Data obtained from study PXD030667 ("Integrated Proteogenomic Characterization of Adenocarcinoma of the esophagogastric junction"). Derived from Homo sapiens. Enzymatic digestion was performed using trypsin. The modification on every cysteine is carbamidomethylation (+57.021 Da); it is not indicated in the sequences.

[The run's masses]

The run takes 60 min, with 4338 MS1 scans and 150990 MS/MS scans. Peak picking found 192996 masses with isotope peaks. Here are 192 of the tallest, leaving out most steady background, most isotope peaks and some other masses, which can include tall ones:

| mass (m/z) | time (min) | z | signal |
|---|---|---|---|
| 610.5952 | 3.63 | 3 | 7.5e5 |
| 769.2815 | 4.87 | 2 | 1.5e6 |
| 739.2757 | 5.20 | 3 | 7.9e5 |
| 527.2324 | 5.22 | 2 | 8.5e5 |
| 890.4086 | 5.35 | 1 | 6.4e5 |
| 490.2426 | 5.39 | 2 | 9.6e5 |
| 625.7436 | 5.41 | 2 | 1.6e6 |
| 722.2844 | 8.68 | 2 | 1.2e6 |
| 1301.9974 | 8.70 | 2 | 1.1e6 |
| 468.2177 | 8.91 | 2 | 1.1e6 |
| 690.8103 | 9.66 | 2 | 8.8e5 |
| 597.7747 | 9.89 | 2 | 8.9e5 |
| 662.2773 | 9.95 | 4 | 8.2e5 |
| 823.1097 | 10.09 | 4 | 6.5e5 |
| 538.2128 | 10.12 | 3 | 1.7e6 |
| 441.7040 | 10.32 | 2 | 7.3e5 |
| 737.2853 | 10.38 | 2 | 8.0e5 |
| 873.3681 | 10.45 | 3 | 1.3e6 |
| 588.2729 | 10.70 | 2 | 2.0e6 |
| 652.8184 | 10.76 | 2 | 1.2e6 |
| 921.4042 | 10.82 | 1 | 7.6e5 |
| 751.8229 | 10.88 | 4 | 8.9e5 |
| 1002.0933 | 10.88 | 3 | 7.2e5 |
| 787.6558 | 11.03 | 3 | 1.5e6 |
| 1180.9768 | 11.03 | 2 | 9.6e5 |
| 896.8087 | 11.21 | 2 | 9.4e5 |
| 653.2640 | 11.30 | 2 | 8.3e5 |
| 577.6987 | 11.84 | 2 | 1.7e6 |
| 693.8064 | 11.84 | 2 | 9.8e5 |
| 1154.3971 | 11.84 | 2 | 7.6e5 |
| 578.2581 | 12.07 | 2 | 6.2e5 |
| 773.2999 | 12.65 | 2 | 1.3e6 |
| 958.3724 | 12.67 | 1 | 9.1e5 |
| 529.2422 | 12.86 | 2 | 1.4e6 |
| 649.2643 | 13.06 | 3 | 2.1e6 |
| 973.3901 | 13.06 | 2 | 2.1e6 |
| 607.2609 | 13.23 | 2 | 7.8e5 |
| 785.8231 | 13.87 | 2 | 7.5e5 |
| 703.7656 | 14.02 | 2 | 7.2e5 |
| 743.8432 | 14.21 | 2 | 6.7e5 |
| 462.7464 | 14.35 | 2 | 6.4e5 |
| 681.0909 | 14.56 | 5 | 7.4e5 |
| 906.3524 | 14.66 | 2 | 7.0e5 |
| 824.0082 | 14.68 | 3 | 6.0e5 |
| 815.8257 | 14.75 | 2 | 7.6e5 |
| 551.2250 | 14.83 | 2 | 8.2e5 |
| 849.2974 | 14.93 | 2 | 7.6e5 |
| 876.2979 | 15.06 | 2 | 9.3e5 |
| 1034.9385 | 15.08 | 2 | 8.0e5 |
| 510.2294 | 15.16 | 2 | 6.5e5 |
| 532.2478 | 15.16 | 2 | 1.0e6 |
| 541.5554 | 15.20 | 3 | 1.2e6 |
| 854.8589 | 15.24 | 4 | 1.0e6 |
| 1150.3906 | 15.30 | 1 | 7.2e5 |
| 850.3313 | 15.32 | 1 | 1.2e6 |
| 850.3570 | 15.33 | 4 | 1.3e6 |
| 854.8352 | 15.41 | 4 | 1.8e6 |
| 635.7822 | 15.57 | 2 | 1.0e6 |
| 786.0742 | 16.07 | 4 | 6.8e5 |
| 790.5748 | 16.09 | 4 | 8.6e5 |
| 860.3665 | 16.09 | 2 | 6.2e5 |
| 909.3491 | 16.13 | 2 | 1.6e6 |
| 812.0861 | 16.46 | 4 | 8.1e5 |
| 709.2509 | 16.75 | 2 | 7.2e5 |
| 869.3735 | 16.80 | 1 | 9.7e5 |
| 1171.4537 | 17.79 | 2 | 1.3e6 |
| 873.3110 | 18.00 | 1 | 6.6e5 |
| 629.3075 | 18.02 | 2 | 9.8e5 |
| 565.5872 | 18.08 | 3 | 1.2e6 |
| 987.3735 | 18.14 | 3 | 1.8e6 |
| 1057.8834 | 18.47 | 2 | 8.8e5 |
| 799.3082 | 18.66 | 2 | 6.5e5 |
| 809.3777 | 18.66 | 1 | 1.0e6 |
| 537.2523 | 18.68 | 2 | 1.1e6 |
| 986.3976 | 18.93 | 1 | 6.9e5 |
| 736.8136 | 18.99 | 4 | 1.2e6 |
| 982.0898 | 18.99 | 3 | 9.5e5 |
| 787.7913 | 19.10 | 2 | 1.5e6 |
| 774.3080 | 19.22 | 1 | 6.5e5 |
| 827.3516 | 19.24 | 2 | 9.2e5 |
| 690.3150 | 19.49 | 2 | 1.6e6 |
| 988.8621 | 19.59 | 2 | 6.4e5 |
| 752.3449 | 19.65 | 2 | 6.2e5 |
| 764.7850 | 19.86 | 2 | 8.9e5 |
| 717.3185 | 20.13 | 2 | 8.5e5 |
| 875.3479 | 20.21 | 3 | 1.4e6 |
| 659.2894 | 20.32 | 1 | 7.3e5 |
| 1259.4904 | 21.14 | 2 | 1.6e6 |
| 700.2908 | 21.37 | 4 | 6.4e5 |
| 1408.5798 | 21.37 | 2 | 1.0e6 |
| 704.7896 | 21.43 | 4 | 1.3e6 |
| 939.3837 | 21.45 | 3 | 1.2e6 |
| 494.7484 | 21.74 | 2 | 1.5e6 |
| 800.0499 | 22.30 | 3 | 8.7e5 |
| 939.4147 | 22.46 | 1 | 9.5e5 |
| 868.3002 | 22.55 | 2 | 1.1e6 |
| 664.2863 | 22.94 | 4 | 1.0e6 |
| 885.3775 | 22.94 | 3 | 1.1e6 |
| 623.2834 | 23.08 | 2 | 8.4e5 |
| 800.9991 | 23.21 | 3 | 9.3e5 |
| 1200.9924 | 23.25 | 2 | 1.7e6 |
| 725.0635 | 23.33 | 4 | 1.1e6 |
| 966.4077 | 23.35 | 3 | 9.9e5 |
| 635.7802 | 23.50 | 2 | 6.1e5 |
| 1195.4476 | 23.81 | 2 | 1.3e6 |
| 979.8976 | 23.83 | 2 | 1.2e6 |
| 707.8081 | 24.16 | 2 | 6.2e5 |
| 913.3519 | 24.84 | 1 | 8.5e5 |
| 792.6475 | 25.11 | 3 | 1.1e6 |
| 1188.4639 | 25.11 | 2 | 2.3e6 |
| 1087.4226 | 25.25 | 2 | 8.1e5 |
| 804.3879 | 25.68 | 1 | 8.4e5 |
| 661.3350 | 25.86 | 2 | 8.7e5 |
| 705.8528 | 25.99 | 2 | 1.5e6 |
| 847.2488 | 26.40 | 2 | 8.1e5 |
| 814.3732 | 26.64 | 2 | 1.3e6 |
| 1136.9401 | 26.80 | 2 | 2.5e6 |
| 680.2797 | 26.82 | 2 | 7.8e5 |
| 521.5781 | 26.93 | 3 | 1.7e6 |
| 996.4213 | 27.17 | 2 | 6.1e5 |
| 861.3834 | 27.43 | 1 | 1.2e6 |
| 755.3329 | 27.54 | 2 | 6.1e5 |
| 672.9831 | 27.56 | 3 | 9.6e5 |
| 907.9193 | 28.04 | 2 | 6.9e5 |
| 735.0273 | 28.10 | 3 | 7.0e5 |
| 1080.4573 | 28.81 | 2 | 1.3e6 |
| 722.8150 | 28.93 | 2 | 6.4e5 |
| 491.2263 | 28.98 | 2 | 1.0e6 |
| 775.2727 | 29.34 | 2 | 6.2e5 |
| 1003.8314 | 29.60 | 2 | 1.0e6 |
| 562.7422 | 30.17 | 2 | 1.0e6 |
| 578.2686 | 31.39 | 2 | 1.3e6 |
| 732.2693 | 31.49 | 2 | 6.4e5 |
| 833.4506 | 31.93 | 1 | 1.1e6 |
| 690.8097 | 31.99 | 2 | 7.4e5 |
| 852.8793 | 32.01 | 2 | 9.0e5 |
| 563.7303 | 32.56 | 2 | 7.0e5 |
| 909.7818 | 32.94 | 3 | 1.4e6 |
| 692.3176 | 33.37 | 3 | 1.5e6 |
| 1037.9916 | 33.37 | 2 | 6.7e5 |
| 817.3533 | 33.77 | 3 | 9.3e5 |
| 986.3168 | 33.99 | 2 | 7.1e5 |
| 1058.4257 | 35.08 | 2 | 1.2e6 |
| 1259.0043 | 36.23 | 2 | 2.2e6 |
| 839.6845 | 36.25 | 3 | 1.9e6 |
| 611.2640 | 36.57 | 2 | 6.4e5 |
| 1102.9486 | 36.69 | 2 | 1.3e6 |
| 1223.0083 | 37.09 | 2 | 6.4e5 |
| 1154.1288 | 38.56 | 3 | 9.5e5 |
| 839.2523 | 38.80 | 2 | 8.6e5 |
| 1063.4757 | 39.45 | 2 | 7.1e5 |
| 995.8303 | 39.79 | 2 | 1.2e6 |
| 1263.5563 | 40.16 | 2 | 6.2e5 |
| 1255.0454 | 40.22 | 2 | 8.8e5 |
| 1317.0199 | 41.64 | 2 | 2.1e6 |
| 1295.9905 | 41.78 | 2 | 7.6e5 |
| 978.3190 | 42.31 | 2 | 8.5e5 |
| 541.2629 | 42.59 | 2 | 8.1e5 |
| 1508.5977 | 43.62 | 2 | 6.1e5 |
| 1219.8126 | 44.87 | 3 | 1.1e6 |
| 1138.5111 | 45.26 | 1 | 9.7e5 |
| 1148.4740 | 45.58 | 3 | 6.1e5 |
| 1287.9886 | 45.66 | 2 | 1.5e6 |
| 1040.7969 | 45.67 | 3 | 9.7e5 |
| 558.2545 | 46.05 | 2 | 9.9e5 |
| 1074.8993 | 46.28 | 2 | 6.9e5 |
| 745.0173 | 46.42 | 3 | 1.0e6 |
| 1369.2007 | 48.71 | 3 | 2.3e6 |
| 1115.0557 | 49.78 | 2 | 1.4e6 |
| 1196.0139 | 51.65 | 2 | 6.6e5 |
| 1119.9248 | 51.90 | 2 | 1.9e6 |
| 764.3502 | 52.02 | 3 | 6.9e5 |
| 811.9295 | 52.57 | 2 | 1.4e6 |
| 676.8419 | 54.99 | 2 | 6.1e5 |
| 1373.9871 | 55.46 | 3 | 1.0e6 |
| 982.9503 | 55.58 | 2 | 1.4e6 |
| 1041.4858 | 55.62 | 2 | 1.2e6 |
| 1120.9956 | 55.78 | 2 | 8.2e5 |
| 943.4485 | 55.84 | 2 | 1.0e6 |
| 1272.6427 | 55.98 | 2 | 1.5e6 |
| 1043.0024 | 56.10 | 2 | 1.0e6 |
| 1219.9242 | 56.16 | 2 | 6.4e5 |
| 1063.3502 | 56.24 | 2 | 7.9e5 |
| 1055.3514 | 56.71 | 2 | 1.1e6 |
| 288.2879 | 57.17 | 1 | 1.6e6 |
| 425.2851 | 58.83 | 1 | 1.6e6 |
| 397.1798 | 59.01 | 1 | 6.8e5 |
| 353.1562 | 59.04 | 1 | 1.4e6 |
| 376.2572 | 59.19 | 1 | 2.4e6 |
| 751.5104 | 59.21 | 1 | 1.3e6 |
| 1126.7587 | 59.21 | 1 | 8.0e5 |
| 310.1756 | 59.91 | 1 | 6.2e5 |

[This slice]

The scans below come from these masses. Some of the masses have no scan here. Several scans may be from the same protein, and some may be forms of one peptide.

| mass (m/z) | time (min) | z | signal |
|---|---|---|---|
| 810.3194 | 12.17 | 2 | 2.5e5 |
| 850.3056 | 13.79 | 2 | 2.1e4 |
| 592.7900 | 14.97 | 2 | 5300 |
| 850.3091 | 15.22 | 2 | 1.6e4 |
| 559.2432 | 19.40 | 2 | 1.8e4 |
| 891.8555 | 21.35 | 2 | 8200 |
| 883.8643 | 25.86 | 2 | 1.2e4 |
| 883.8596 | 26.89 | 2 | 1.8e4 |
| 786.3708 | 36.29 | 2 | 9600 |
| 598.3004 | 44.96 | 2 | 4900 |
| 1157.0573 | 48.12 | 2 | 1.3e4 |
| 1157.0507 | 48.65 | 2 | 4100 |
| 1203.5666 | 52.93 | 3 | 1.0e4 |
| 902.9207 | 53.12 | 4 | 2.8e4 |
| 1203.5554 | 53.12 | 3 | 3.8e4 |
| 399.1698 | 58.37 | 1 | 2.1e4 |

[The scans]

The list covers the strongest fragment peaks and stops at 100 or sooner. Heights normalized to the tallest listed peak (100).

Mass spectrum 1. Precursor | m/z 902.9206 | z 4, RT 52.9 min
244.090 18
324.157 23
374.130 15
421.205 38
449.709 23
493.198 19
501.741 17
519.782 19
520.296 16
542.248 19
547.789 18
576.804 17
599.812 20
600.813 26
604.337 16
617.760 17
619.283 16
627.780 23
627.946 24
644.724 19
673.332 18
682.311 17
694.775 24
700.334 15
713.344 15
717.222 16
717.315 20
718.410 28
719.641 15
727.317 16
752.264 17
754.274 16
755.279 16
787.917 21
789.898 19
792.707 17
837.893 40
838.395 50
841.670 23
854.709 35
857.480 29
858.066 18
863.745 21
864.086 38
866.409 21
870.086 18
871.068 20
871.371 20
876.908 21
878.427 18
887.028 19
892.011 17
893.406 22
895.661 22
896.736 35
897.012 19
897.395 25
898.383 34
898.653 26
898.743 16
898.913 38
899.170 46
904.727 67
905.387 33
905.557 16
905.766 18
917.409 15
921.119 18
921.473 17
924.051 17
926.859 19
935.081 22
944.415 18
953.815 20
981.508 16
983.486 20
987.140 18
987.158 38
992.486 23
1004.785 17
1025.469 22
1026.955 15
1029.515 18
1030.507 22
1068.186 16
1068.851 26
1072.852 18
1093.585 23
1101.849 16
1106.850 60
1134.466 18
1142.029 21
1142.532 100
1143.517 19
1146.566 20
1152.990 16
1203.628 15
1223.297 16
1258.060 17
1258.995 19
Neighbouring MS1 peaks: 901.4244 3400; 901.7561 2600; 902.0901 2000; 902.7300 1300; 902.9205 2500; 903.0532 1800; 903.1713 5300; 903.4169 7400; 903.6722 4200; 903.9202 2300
Fragment ions: 547.79 y10^2; 604.34 y11^2 +I; 1203.63 y21^2; 1068.19 y28^3; 752.26 b6; 727.32 b12^2; 1258.06 b21^2; 878.43 p-H3PO4^4; 898.65 p-NH3^4
Best candidate: YQDEDTPPQEHIS(+79.97)PQITNEVIGPELVHVSEK [45%]; YQDEDTPPQEHISPQIT(+79.97)NEVIGPELVHVSEK [10%]; YQDEDT(+79.97)PPQEHISPQITNEVIGPELVHVSEK [5%]
These differ only in where the modification sits.
Source protein: Disks large homolog 1 (DLG1, Q12959), if the peptide is right

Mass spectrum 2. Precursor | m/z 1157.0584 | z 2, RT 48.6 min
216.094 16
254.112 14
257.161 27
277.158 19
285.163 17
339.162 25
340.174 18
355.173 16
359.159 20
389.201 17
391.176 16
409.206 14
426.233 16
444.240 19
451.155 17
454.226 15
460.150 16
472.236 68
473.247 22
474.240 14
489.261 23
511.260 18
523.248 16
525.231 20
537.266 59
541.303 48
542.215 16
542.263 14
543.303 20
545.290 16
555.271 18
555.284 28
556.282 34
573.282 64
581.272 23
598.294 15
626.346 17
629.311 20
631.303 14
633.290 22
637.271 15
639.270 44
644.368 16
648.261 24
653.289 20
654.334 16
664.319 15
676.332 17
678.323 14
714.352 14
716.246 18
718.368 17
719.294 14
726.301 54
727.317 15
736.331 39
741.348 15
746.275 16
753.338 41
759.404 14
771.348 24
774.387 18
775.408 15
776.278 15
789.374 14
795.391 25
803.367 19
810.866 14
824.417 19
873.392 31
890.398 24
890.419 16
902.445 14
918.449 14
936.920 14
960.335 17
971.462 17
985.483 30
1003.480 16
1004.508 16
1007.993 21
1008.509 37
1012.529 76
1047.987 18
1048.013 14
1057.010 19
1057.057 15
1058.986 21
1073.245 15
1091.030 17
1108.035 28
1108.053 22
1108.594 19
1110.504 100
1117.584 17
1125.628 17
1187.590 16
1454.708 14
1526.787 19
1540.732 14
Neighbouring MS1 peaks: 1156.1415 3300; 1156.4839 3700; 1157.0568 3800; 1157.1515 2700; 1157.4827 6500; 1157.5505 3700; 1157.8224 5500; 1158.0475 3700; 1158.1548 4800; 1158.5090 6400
Fragment ions: 542.22 y4; 639.27 y5 +P; 726.30 y6 +S; 1110.50 y10; 1057.01 y20^2; 472.24 b5; 573.28 b6 +T; 444.24 y4-H3PO4; 541.30 y5-H3PO4; 1012.53 y10-H3PO4; 1007.99 y20-H3PO4^2; 1047.99 y20-H2O^2; 454.23 b5-H2O; 555.27 b6-H2O; 654.33 b7-H2O; 971.46 b10-H2O; 545.29 a6; 1108.05 p-H3PO4^2; 389.20 internal STVT; 451.16 internal SPS(+79.97)V
Best candidate: SLPSSTVTSETLPSSLSPS(+79.97)VEK [90%]
Source protein: Disks large homolog 1 (DLG1, Q12959)

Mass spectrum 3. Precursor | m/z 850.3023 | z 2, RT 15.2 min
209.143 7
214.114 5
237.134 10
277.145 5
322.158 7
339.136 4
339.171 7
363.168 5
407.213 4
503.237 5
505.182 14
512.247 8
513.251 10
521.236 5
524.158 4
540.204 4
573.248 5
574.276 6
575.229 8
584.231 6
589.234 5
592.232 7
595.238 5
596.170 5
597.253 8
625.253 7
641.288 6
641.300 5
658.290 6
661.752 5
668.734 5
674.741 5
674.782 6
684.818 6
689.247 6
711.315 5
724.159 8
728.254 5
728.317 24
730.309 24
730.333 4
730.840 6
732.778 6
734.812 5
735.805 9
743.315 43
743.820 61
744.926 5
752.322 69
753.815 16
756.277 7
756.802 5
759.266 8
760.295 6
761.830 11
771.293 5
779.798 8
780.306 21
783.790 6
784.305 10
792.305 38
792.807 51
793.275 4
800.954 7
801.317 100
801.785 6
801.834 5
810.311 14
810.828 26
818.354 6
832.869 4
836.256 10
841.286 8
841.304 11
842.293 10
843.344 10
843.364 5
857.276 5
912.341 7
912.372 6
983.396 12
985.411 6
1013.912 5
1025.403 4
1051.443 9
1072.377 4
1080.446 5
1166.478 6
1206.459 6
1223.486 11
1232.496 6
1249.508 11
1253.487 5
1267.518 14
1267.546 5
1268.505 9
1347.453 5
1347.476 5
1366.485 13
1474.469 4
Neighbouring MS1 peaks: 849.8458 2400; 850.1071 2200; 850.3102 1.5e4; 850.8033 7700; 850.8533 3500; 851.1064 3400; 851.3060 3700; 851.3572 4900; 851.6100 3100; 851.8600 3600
Fragment ions: 512.25 y4; 641.29 y5 +E; 728.32 y6 +S; 843.34 y7 +D; 237.13 b2 +HV; 505.18 b4 +TS(+79.97); 857.28 b7 +NAS(+79.97); 912.37 y8-H3PO4; 983.40 y9-H3PO4; 732.78 y13-H3PO4^2; 209.14 a2; 801.32 p-H3PO4^2; 841.30 p-H2O^2
Best candidate: HVTS(+79.97)NAS(+79.97)DSESSYR [65%]; HVT(+79.97)SNAS(+79.97)DSESSYR [35%]
These differ only in where the modification sits.
Source protein: Disks large homolog 1 (DLG1, Q12959)

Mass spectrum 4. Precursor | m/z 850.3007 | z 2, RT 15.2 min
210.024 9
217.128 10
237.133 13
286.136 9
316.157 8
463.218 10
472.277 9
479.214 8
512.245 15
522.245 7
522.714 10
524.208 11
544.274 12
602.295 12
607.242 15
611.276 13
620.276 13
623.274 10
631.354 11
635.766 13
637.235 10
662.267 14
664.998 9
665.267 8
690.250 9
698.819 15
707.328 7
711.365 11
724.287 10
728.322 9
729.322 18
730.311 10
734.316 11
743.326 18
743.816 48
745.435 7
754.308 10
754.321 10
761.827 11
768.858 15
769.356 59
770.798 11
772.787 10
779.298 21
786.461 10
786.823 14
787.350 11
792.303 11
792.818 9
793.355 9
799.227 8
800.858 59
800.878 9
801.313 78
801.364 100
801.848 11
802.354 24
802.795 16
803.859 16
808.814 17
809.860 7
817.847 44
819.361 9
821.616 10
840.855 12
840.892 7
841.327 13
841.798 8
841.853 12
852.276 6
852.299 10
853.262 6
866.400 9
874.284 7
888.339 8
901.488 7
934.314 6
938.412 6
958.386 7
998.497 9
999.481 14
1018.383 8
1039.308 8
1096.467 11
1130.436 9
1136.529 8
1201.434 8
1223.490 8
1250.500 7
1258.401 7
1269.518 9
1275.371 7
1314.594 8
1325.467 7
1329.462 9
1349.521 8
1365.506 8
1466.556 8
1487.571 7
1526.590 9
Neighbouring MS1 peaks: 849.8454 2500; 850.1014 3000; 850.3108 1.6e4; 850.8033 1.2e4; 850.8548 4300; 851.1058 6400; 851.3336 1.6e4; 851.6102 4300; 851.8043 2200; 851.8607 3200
Fragment ions: 512.25 y4; 728.32 y6 +SE; 237.13 b2 +HV; 690.25 b6; 1275.37 b11; 623.27 y5-H2O; 1365.51 y12-H3PO4; 801.31 p-H3PO4^2; 841.80 p-NH3^2
Best candidate: HVTS(+79.97)NAS(+79.97)DSESSYR [45%]; HVT(+79.97)SNAS(+79.97)DSESSYR [25%]; HVT(+79.97)S(+79.97)NASDSESSYR [10%]
These differ only in where the modification sits.
Source protein: Disks large homolog 1 (DLG1, Q12959)

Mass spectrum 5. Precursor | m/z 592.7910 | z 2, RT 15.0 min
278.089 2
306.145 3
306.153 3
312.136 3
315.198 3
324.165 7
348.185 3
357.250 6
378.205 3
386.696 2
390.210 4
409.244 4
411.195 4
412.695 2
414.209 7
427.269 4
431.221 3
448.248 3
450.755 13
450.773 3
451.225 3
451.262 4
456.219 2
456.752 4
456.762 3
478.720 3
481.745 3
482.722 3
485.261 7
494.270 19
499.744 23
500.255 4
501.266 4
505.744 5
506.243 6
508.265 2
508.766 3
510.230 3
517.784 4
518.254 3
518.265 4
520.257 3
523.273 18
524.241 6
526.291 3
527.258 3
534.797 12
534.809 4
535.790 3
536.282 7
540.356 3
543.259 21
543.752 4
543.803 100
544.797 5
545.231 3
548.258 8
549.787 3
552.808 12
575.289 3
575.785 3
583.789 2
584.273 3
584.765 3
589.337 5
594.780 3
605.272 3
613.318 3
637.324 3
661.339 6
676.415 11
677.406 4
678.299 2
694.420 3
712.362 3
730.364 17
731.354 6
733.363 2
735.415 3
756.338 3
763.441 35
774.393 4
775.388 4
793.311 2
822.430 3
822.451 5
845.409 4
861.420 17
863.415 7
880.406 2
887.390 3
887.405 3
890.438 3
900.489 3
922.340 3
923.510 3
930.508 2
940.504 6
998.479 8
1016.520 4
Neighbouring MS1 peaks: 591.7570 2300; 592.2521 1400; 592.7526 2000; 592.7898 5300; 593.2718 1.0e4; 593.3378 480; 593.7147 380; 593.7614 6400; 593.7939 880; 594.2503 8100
Fragment ions: 357.25 y3 +PIK; 524.24 y4 +S(+79.97); 637.32 y5 +I; 774.39 y6 +H; 861.42 y7 +S; 431.22 y7^2; 998.48 y8 +H; 499.74 y8^2; 543.26 y9^2 +S; 324.17 b3 +VSH; 411.20 b4 +S; 548.26 b5 +H; 661.34 b6 +I; 506.24 y4-H2O; 676.42 y6-H3PO4; 763.44 y7-H3PO4; 900.49 y8-H3PO4; 450.76 y8-H3PO4^2; 494.27 y9-H3PO4^2; 306.15 b3-H2O; 730.36 b7-H3PO4; 414.21 b8-H3PO4^2; 940.50 b9-H3PO4; 543.80 p-H3PO4^2; 583.79 p-H2O^2; 584.27 p-NH3^2
Best candidate: VSHSHIS(+79.97)PIK [99%]
Source protein: Disks large homolog 1 (DLG1, Q12959)

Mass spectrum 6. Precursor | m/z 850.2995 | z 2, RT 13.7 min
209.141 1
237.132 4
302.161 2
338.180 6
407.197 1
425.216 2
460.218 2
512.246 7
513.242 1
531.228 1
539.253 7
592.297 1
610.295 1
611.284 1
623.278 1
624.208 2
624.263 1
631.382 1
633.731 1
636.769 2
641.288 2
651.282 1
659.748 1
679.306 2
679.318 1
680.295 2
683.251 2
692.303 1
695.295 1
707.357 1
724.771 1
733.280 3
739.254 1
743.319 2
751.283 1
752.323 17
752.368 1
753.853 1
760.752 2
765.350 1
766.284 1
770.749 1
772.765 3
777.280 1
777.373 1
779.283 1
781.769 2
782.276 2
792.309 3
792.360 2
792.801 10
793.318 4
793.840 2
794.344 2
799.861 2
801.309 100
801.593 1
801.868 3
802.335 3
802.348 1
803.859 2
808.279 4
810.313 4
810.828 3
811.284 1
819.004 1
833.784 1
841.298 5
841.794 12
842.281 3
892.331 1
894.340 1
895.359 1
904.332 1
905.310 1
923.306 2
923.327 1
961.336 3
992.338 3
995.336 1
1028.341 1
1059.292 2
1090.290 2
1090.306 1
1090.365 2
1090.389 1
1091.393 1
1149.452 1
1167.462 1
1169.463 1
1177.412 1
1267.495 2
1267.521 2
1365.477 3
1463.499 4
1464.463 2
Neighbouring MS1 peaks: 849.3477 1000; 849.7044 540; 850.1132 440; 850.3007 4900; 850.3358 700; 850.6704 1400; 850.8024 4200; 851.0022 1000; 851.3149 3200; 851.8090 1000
Fragment ions: 512.25 y4; 641.29 y5 +E; 808.28 y6 +S(+79.97); 923.31 y7 +D; 1090.31 y8 +S(+79.97); 1463.50 y12; 781.77 y13^2 +V; 237.13 b2 +HV; 338.18 b3 +T; 425.22 b4 +S; 539.25 b5 +N; 610.30 b6 +A; 777.28 b7 +S(+79.97); 892.33 b8 +D; 1059.29 b9 +S(+79.97); 623.28 y5-H2O; 624.26 y5-NH3; 905.31 y7-H2O; 992.34 y8-H3PO4; 1365.48 y12-H3PO4; 683.25 y12-H3PO4^2; 772.77 y13-H2O^2; 407.20 b4-H2O; 679.32 b7-H3PO4; 794.34 b8-H3PO4; 961.34 b9-H3PO4; 1090.39 b10-H3PO4; 1177.41 b11-H3PO4; 209.14 a2; 801.31 p-H3PO4^2; 841.30 p-H2O^2; 841.79 p-NH3^2; 782.28 y13^2 iso1; 1091.39 b10-H3PO4 iso1
Best candidate: HVTSNAS(+79.97)DS(+79.97)ESSYR [98%]
Source protein: Disks large homolog 1 (DLG1, Q12959)

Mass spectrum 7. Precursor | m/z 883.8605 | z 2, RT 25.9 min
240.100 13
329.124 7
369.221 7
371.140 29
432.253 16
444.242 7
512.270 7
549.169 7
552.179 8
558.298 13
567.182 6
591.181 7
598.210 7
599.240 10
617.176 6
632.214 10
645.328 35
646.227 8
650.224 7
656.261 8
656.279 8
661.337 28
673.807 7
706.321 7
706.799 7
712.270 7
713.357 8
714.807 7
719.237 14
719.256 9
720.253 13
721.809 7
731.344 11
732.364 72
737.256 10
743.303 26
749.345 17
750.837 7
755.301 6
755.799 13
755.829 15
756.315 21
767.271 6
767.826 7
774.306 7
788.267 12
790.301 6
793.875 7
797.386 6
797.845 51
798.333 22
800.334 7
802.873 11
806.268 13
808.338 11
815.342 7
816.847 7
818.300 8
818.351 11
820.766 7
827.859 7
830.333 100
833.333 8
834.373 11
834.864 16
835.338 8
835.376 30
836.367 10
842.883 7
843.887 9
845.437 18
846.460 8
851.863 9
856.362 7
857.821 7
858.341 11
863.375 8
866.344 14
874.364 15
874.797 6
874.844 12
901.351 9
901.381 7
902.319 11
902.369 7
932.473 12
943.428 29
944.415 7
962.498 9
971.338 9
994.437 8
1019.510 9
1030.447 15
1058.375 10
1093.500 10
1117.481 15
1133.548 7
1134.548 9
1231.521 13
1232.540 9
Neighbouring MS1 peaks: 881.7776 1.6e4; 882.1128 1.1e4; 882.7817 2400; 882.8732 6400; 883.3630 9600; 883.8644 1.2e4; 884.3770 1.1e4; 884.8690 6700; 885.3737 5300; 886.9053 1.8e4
Fragment ions: 432.25 y4; 743.30 y7 +SGS(+79.97); 830.33 y8 +S; 1030.45 y10 +SI; 1117.48 y11 +S; 1231.52 y12 +N; 755.30 y14^2 +M(+15.99)M; 650.22 b5; 737.26 b6 +S; 558.30 y6-H3PO4; 645.33 y7-H3PO4; 732.36 y8-H3PO4; 845.44 y9-H3PO4; 932.47 y10-H3PO4; 1019.51 y11-H3PO4; 1133.55 y12-H3PO4; 632.21 b5-H2O; 719.24 b6-H2O; 806.27 b7-H2O; 834.86 p-H3PO4^2; 874.84 p-H2O^2; 1134.55 y12-H3PO4 iso1
Best candidate: EQM(+15.99)MNSSISSGS(+79.97)GSLR [70%]; EQMM(+15.99)NSSISS(+79.97)GSGSLR [20%]; EQM(+15.99)MNSSISSGSGS(+79.97)LR [5%]
These differ only in where the modification sits.
Source protein: Disks large homolog 1 (DLG1, Q12959)

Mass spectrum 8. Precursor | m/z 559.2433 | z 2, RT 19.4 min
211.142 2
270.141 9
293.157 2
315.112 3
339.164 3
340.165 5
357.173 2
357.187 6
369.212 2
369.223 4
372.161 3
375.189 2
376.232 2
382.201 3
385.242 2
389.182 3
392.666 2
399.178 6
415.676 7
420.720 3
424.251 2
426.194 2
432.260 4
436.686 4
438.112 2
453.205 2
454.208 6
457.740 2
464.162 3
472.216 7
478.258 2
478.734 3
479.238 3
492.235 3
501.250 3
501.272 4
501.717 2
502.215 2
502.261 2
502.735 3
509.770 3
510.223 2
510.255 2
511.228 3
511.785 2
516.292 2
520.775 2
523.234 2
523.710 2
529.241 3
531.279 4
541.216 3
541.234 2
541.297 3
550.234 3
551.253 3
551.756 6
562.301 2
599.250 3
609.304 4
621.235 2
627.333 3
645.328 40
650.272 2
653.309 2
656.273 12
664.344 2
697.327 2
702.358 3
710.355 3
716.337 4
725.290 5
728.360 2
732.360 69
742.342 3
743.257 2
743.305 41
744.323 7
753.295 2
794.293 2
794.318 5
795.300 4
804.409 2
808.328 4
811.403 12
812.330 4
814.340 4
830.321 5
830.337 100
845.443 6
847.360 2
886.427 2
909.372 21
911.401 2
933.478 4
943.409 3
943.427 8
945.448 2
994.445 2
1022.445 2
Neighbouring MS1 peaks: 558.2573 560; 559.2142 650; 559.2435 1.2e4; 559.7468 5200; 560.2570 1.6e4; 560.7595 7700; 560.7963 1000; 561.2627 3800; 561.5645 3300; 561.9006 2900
Fragment ions: 432.26 y4; 599.25 y5 +S(+79.97); 656.27 y6 +G; 743.31 y7 +S; 372.16 y7^2; 830.34 y8 +S; 415.68 y8^2; 943.43 y9 +I; 472.22 y9^2; 375.19 b4; 743.26 b8; 501.27 y5-H3PO4; 645.33 y7-H3PO4; 725.29 y7-H2O; 732.36 y8-H3PO4; 812.33 y8-H2O; 845.44 y9-H3PO4; 270.14 b3-H2O; 357.17 b4-H2O; 510.26 p-H3PO4^2; 550.23 p-H2O^2
Best candidate: SSISSGS(+79.97)GSLR [80%]; SSISSGSGS(+79.97)LR [15%]
These differ only in where the modification sits.
Source protein: Disks large homolog 1 (DLG1, Q12959)

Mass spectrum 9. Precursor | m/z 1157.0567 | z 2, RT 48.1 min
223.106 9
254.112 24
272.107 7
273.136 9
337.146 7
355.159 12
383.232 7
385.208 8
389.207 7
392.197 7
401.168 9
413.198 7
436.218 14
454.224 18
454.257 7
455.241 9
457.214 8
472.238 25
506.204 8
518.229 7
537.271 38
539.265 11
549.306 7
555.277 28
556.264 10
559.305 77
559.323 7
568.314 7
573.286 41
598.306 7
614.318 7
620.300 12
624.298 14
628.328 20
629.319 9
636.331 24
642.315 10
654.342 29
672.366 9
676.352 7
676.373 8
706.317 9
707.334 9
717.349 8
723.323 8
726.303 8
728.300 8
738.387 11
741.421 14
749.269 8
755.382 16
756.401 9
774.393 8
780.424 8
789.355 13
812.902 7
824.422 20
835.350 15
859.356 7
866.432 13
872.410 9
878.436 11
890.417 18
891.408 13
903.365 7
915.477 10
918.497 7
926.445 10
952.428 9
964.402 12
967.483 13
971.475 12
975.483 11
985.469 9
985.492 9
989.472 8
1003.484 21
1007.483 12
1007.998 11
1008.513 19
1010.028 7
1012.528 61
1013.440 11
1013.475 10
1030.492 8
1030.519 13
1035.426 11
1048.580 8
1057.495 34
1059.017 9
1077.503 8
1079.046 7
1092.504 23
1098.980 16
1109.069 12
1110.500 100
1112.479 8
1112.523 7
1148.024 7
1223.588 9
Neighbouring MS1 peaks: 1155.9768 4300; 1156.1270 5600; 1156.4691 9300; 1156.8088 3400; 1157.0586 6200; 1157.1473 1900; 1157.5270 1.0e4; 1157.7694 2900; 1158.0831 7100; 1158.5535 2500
Same precursor as scan 2. A modification may sit on another residue here, which would move the fragments between the two sites. Shared peaks include that scan's b5, b6, y6 and y10.
Fragment ions: 559.31 y5; 726.30 y6 +S(+79.97); 1013.44 y9 +SSL; 1110.50 y10 +P; 1223.59 y11 +L; 385.21 b4; 472.24 b5 +S; 573.29 b6 +T; 989.47 b10; 628.33 y6-H3PO4; 915.48 y9-H3PO4; 1012.53 y10-H3PO4; 1092.50 y10-H2O; 1008.00 y20-H3PO4^2; 454.22 b5-H2O; 555.28 b6-H2O; 654.34 b7-H2O; 755.38 b8-H2O; 971.48 b10-H2O; 413.20 internal PSVE
Best candidate: SLPSSTVTSETLPSSLS(+79.97)PSVEK [98%]
Source protein: Disks large homolog 1 (DLG1, Q12959)

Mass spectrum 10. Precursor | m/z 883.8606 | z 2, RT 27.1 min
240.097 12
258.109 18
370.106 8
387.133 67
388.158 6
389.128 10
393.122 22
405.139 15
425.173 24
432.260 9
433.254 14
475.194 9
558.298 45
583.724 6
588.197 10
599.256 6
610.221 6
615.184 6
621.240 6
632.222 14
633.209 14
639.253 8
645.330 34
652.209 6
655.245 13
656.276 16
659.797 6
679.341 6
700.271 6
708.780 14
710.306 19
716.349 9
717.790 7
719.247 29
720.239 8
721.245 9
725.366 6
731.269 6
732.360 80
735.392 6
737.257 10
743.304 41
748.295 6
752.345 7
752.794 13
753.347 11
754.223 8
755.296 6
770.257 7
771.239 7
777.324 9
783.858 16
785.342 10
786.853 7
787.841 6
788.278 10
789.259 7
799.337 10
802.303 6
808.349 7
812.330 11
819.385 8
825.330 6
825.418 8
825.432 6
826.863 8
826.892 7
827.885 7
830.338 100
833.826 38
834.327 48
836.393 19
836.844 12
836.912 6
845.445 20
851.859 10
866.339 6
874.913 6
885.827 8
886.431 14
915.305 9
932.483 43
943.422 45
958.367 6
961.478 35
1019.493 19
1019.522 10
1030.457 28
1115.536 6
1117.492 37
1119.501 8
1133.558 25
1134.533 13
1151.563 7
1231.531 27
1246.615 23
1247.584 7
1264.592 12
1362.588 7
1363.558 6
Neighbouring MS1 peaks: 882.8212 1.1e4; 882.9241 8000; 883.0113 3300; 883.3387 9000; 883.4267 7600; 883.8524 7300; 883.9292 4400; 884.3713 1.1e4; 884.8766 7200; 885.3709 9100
Fragment ions: 432.26 y4; 599.26 y5 +S(+79.97); 656.28 y6 +G; 743.30 y7 +S; 830.34 y8 +S; 943.42 y9 +I; 1030.46 y10 +S; 1117.49 y11 +S; 1231.53 y12 +N; 1362.59 y13 +M; 755.30 y14^2 +M(+15.99); 258.11 b2 +EQ; 405.14 b3 +M(+15.99); 737.26 b6 +MNS; 558.30 y6-H3PO4; 639.25 y6-NH3; 645.33 y7-H3PO4; 732.36 y8-H3PO4; 812.33 y8-H2O; 845.45 y9-H3PO4; 932.48 y10-H3PO4; 1019.52 y11-H3PO4; 1133.56 y12-H3PO4; 1264.59 y13-H3PO4; 240.10 b2-H2O; 387.13 b3-H2O; 632.22 b5-H2O; 633.21 b5-NH3; 719.25 b6-H2O; 720.24 b6-NH3; 851.86 p-CH4SO^2
Best candidate: EQM(+15.99)MNSSISSGS(+79.97)GSLR [80%]; EQM(+15.99)MNSSISSGSGS(+79.97)LR [20%]
These differ only in where the modification sits.
Source protein: Disks large homolog 1 (DLG1, Q12959)

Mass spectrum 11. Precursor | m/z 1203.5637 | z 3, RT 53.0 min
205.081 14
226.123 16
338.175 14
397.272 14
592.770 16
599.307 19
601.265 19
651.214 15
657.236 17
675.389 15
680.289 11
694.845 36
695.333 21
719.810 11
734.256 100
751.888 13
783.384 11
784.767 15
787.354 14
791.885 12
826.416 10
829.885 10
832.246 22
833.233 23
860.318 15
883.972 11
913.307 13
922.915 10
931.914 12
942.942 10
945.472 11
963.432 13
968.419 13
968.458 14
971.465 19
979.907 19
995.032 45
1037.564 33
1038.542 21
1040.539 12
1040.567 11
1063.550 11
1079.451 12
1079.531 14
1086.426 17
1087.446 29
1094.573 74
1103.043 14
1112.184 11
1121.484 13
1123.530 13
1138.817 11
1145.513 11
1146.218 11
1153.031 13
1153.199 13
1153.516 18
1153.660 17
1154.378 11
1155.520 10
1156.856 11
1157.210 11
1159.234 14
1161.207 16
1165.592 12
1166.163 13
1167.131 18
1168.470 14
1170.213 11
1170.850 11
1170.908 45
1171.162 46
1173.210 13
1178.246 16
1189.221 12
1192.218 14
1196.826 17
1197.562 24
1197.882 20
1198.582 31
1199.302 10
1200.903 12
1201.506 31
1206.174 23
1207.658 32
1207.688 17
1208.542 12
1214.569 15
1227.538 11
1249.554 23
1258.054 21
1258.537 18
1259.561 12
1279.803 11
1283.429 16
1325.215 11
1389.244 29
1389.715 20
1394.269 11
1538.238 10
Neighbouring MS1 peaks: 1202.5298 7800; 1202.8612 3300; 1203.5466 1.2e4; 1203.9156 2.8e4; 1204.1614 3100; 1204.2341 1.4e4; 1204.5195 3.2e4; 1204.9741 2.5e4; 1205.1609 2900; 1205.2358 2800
Fragment ions: 599.31 y5; 1037.56 y9; 1094.57 y10 +G; 1207.66 y11 +I; 995.03 y18^2; 1038.54 y19^2 +S; 1389.24 y25^2; 651.21 b5; 832.25 b6 +T(+79.97); 1154.38 b9 +PPQ; 1283.43 b10 +E; 979.91 b16^2; 1087.45 b18^2 +TN; 1201.51 b20^2 +EV; 1258.05 b21^2 +I; 734.26 b6-H3PO4; 1249.55 b21-NH3^2; 1170.91 p-H3PO4^3; 1197.56 p-H2O^3; 1197.88 p-NH3^3
Best candidate: YQDEDT(+79.97)PPQEHISPQITNEVIGPELVHVSEK [85%]
Source protein: Disks large homolog 1 (DLG1, Q12959)

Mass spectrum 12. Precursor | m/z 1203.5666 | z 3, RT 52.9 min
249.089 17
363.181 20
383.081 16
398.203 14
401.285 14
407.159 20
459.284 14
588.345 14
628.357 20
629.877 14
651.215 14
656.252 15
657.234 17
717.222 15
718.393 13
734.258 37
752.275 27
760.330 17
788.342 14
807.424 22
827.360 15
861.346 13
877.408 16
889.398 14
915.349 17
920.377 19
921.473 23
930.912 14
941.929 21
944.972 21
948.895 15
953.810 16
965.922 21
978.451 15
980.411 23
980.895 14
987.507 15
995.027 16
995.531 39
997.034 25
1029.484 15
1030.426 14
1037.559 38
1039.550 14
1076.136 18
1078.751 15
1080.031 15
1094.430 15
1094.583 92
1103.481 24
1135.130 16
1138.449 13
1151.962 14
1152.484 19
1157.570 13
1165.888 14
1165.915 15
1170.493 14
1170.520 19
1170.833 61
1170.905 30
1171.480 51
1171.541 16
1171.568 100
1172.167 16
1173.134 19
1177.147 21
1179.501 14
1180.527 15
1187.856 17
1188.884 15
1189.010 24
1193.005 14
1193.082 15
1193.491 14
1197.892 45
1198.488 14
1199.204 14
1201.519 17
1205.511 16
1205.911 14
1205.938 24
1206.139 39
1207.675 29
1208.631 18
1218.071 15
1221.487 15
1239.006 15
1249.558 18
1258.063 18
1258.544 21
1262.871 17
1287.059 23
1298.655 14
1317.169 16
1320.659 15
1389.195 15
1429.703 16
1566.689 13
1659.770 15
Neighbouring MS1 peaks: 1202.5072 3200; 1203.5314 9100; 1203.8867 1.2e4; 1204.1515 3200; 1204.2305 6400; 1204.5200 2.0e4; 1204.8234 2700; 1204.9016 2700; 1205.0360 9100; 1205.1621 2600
The same precursor as scan 11 and at about the same time. A modification may sit on another residue here, which would move the fragments between the two sites. The peaks in common include that scan's b5, b20^2, b21^2, y9, y10, y11 and y18^2.
Fragment ions: 363.18 y3 +SEK; 1037.56 y9; 1094.58 y10 +G; 1207.68 y11 +I; 718.39 y13^2 +EV; 995.03 y18^2; 407.16 b3 +YQD; 651.22 b5 +ED; 752.28 b6 +T; 1030.43 b17^2; 1151.96 b19^2 +NE; 1201.52 b20^2 +V; 1258.06 b21^2 +I; 734.26 b6-H2O; 930.91 b16-H3PO4^2; 1193.01 b20-NH3^2; 1249.56 b21-NH3^2; 1170.91 p-H3PO4^3; 1197.89 p-NH3^3
Best candidate: YQDEDTPPQEHIS(+79.97)PQITNEVIGPELVHVSEK [80%]
Source protein: Disks large homolog 1 (DLG1, Q12959), if the peptide is right

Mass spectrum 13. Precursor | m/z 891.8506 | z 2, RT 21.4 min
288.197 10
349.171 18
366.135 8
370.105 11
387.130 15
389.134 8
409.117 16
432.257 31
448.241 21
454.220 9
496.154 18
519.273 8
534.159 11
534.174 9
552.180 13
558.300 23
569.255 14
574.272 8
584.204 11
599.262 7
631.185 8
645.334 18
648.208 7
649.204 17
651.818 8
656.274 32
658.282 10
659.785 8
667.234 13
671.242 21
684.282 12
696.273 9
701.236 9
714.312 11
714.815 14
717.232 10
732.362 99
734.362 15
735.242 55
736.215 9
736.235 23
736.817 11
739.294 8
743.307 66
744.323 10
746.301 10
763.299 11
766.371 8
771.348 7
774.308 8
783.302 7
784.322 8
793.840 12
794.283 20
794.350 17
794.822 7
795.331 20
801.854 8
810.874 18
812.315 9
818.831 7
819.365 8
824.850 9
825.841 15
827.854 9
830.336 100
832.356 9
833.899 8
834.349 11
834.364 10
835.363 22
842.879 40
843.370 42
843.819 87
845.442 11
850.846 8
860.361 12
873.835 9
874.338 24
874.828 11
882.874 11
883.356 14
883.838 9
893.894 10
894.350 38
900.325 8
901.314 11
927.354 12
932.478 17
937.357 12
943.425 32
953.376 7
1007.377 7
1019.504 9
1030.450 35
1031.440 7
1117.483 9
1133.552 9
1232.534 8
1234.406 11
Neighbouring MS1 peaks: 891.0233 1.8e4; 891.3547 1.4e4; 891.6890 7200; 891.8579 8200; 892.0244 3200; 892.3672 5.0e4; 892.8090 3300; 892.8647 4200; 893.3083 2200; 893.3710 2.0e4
Fragment ions: 432.26 y4; 599.26 y5 +S(+79.97); 656.27 y6 +G; 743.31 y7 +S; 830.34 y8 +S; 943.43 y9 +I; 1030.45 y10 +S; 1117.48 y11 +S; 763.30 y14^2 +M(+15.99)M(+15.99)N; 552.18 b4; 953.38 b8; 558.30 y6-H3PO4; 645.33 y7-H3PO4; 732.36 y8-H3PO4; 812.32 y8-H2O; 845.44 y9-H3PO4; 932.48 y10-H3PO4; 1019.50 y11-H3PO4; 1133.55 y12-H3PO4; 714.31 y14-H3PO4^2; 818.83 y15-NH3^2; 387.13 b3-H2O; 534.17 b4-H2O; 648.21 b5-H2O; 649.20 b5-NH3; 735.24 b6-H2O; 736.24 b6-NH3; 842.88 p-H3PO4^2; 883.36 p-NH3^2; 409.12 internal M(+15.99)M(+15.99)N; 496.15 internal M(+15.99)M(+15.99)NS; 714.82 y14-H3PO4^2 iso1
Best candidate: EQM(+15.99)M(+15.99)NSSISSGS(+79.97)GSLR [90%]; EQM(+15.99)M(+15.99)NSSISSGSGS(+79.97)LR [10%]
These differ only in where the modification sits.
Source protein: Disks large homolog 1 (DLG1, Q12959)

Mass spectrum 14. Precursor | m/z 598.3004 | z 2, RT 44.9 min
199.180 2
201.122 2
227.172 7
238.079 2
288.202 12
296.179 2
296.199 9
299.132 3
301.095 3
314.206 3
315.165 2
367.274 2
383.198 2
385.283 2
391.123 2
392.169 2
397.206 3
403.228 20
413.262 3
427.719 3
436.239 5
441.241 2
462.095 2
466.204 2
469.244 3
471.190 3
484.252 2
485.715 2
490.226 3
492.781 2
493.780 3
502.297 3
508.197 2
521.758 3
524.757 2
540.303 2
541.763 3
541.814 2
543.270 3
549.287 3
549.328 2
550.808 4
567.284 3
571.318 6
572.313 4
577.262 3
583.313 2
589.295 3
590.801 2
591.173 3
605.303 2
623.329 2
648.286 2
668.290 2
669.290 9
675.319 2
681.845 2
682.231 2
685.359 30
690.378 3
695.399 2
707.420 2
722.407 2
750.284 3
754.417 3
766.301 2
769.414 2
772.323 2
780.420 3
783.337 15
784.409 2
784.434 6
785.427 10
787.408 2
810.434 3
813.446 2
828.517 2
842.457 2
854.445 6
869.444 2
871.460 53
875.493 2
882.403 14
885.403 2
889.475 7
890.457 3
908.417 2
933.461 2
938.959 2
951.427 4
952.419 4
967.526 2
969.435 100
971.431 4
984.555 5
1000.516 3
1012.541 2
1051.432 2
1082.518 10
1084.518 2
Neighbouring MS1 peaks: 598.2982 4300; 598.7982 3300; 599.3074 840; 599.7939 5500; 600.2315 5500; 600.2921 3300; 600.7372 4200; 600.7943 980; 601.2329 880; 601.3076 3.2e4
Fragment ions: 288.20 y2 +LR; 403.23 y3 +D; 502.30 y4 +V; 669.29 y5 +S(+79.97); 783.34 y6 +N; 392.17 y6^2; 882.40 y7 +V; 969.44 y8 +S; 1082.52 y9 +I; 541.76 y9^2; 227.17 b2 +II; 314.21 b3 +S; 571.32 y5-H3PO4; 685.36 y6-H3PO4; 784.43 y7-H3PO4; 871.46 y8-H3PO4; 951.43 y8-H2O; 695.40 b7-H3PO4; 810.43 b8-H3PO4; 199.18 a2; 589.30 p-H2O^2; 201.12 internal IS
Best candidate: IISVNS(+79.97)VDLR [99%]
Source protein: Disks large homolog 1 (DLG1, Q12959)

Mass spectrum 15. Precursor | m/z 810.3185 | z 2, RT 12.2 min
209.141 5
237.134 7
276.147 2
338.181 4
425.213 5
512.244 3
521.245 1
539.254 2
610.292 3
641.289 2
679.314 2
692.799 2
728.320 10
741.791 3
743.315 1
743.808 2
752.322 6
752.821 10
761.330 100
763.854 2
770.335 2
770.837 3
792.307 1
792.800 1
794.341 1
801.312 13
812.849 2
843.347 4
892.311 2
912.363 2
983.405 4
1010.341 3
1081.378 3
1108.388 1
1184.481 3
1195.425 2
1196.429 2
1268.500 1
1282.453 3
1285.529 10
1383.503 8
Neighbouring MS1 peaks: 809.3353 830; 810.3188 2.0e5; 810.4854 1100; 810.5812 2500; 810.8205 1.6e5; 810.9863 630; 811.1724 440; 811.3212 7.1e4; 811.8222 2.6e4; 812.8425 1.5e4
Compared with scan 6, this peptide measures about 79.96 Da lighter. Shared peaks include that scan's b2, b3, b4, b5, b6, b8, y4 and y5. Moved by the same mass, divided by the ion's charge: that scan's y6 to 728.32, y7 to 843.35, y8 to 1010.34, y13^2 to 741.79.
Fragment ions: 512.24 y4; 641.29 y5 +E; 728.32 y6 +S; 843.35 y7 +D; 1010.34 y8 +S(+79.97); 1081.38 y9 +A; 1383.50 y12 +TSN; 741.79 y13^2 +V; 237.13 b2 +HV; 338.18 b3 +T; 425.21 b4 +S; 539.25 b5 +N; 610.29 b6 +A; 892.31 b8 +S(+79.97)D; 1108.39 b10 +SE; 1195.43 b11 +S; 1282.45 b12 +S; 912.36 y8-H3PO4; 983.41 y9-H3PO4; 1285.53 y12-H3PO4; 692.80 y13-H3PO4^2; 521.25 b5-H2O; 679.31 b7-H3PO4; 794.34 b8-H3PO4; 1184.48 b12-H3PO4; 209.14 a2; 761.33 p-H3PO4^2; 801.31 p-H2O^2; 1196.43 b11 iso1
Best candidate: HVTSNAS(+79.97)DSESSYR [99%]
Source protein: Disks large homolog 1 (DLG1, Q12959)

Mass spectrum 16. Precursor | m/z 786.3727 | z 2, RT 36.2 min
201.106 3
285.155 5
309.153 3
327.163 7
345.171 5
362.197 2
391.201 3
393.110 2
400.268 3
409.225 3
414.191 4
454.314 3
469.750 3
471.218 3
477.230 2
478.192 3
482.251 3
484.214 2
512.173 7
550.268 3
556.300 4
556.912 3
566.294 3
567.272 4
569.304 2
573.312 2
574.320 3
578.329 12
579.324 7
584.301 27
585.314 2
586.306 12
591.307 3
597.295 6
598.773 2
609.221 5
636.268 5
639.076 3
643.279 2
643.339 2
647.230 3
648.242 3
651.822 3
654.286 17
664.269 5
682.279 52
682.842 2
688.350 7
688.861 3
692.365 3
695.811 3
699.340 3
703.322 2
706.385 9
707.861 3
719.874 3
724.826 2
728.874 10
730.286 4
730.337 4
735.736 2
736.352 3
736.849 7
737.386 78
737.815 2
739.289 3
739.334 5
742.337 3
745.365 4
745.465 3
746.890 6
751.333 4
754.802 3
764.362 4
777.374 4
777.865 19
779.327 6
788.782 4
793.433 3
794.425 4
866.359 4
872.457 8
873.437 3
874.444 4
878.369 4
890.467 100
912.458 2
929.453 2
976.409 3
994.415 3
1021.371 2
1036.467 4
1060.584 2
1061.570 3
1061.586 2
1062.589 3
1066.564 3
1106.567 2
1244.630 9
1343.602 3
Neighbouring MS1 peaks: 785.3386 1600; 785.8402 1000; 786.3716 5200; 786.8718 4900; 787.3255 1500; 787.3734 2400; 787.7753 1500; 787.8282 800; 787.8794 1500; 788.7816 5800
Fragment ions: 578.33 y5; 706.39 y6 +Q; 793.43 y7 +S; 890.47 y8 +P; 1060.58 y10 +GL; 345.17 b3 +TKD; 512.17 b4 +S(+79.97); 682.28 b6 +GL; 779.33 b7 +P; 866.36 b8 +S; 994.42 b9 +Q; 391.20 y3-NH3; 872.46 y8-H2O; 873.44 y8-NH3; 1244.63 y12-H3PO4; 327.16 b3-H2O; 414.19 b4-H3PO4; 471.22 b5-H3PO4; 584.30 b6-H3PO4; 664.27 b6-H2O; 976.41 b9-H2O; 477.23 b10-H3PO4^2; 1066.56 b11-H3PO4; 654.29 a6; 751.33 a7; 737.39 p-H3PO4^2; 777.37 p-H2O^2; 777.87 p-NH3^2; 285.16 internal GLN; 597.30 internal PSQGLN; 1061.59 y10 iso1; 1062.59 y10 iso2
Best candidate: TKDS(+79.97)GLPSQGLNFK [98%]
Source protein: Disks large homolog 1 (DLG1, Q12959)

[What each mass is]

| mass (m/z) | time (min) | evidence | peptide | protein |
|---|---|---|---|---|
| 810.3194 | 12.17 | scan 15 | HVTSNAS(+79.97)DSESSYR | DLG1 |
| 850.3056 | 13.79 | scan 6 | HVTSNAS(+79.97)DS(+79.97)ESSYR | DLG1 |
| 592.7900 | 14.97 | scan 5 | VSHSHIS(+79.97)PIK | DLG1 |
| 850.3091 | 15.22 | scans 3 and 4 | HVTS(+79.97)NAS(+79.97)DSESSYR (site uncertain) | DLG1 |
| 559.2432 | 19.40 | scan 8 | SSISSGS(+79.97)GSLR (site uncertain) | DLG1 |
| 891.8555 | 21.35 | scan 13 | EQM(+15.99)M(+15.99)NSSISSGS(+79.97)GSLR (site uncertain) | DLG1 |
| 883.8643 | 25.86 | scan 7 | EQM(+15.99)MNSSISSGS(+79.97)GSLR (site uncertain) | DLG1 |
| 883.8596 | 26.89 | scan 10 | EQM(+15.99)MNSSISSGS(+79.97)GSLR (site uncertain) | DLG1 |
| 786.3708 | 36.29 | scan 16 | TKDS(+79.97)GLPSQGLNFK | DLG1 |
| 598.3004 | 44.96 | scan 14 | IISVNS(+79.97)VDLR | DLG1 |
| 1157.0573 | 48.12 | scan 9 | SLPSSTVTSETLPSSLS(+79.97)PSVEK | DLG1 |
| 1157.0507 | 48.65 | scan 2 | SLPSSTVTSETLPSSLSPS(+79.97)VEK | DLG1 |
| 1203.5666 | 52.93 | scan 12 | YQDEDTPPQEHIS(+79.97)PQITNEVIGPELVHVSEK (uncertain) | DLG1, if the peptide is right |
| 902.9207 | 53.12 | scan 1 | YQDEDTPPQEHIS(+79.97)PQITNEVIGPELVHVSEK (only a guess) | DLG1, if the peptide is right |
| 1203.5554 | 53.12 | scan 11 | YQDEDT(+79.97)PPQEHISPQITNEVIGPELVHVSEK | DLG1 |
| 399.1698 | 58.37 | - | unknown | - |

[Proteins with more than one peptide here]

- Scans 2, 3, 4, 5, 6, 7, 8, 9, 10, 11, 13, 14, 15 and 16: 8 peptides of Disks large homolog 1 (DLG1, Q12959). These scans cover residues 86-107, 110-140, 152-161, 512-521, 562-577, 595-608 and 681-694 of its 904 residues. Scans 1 and 12 may belong here too.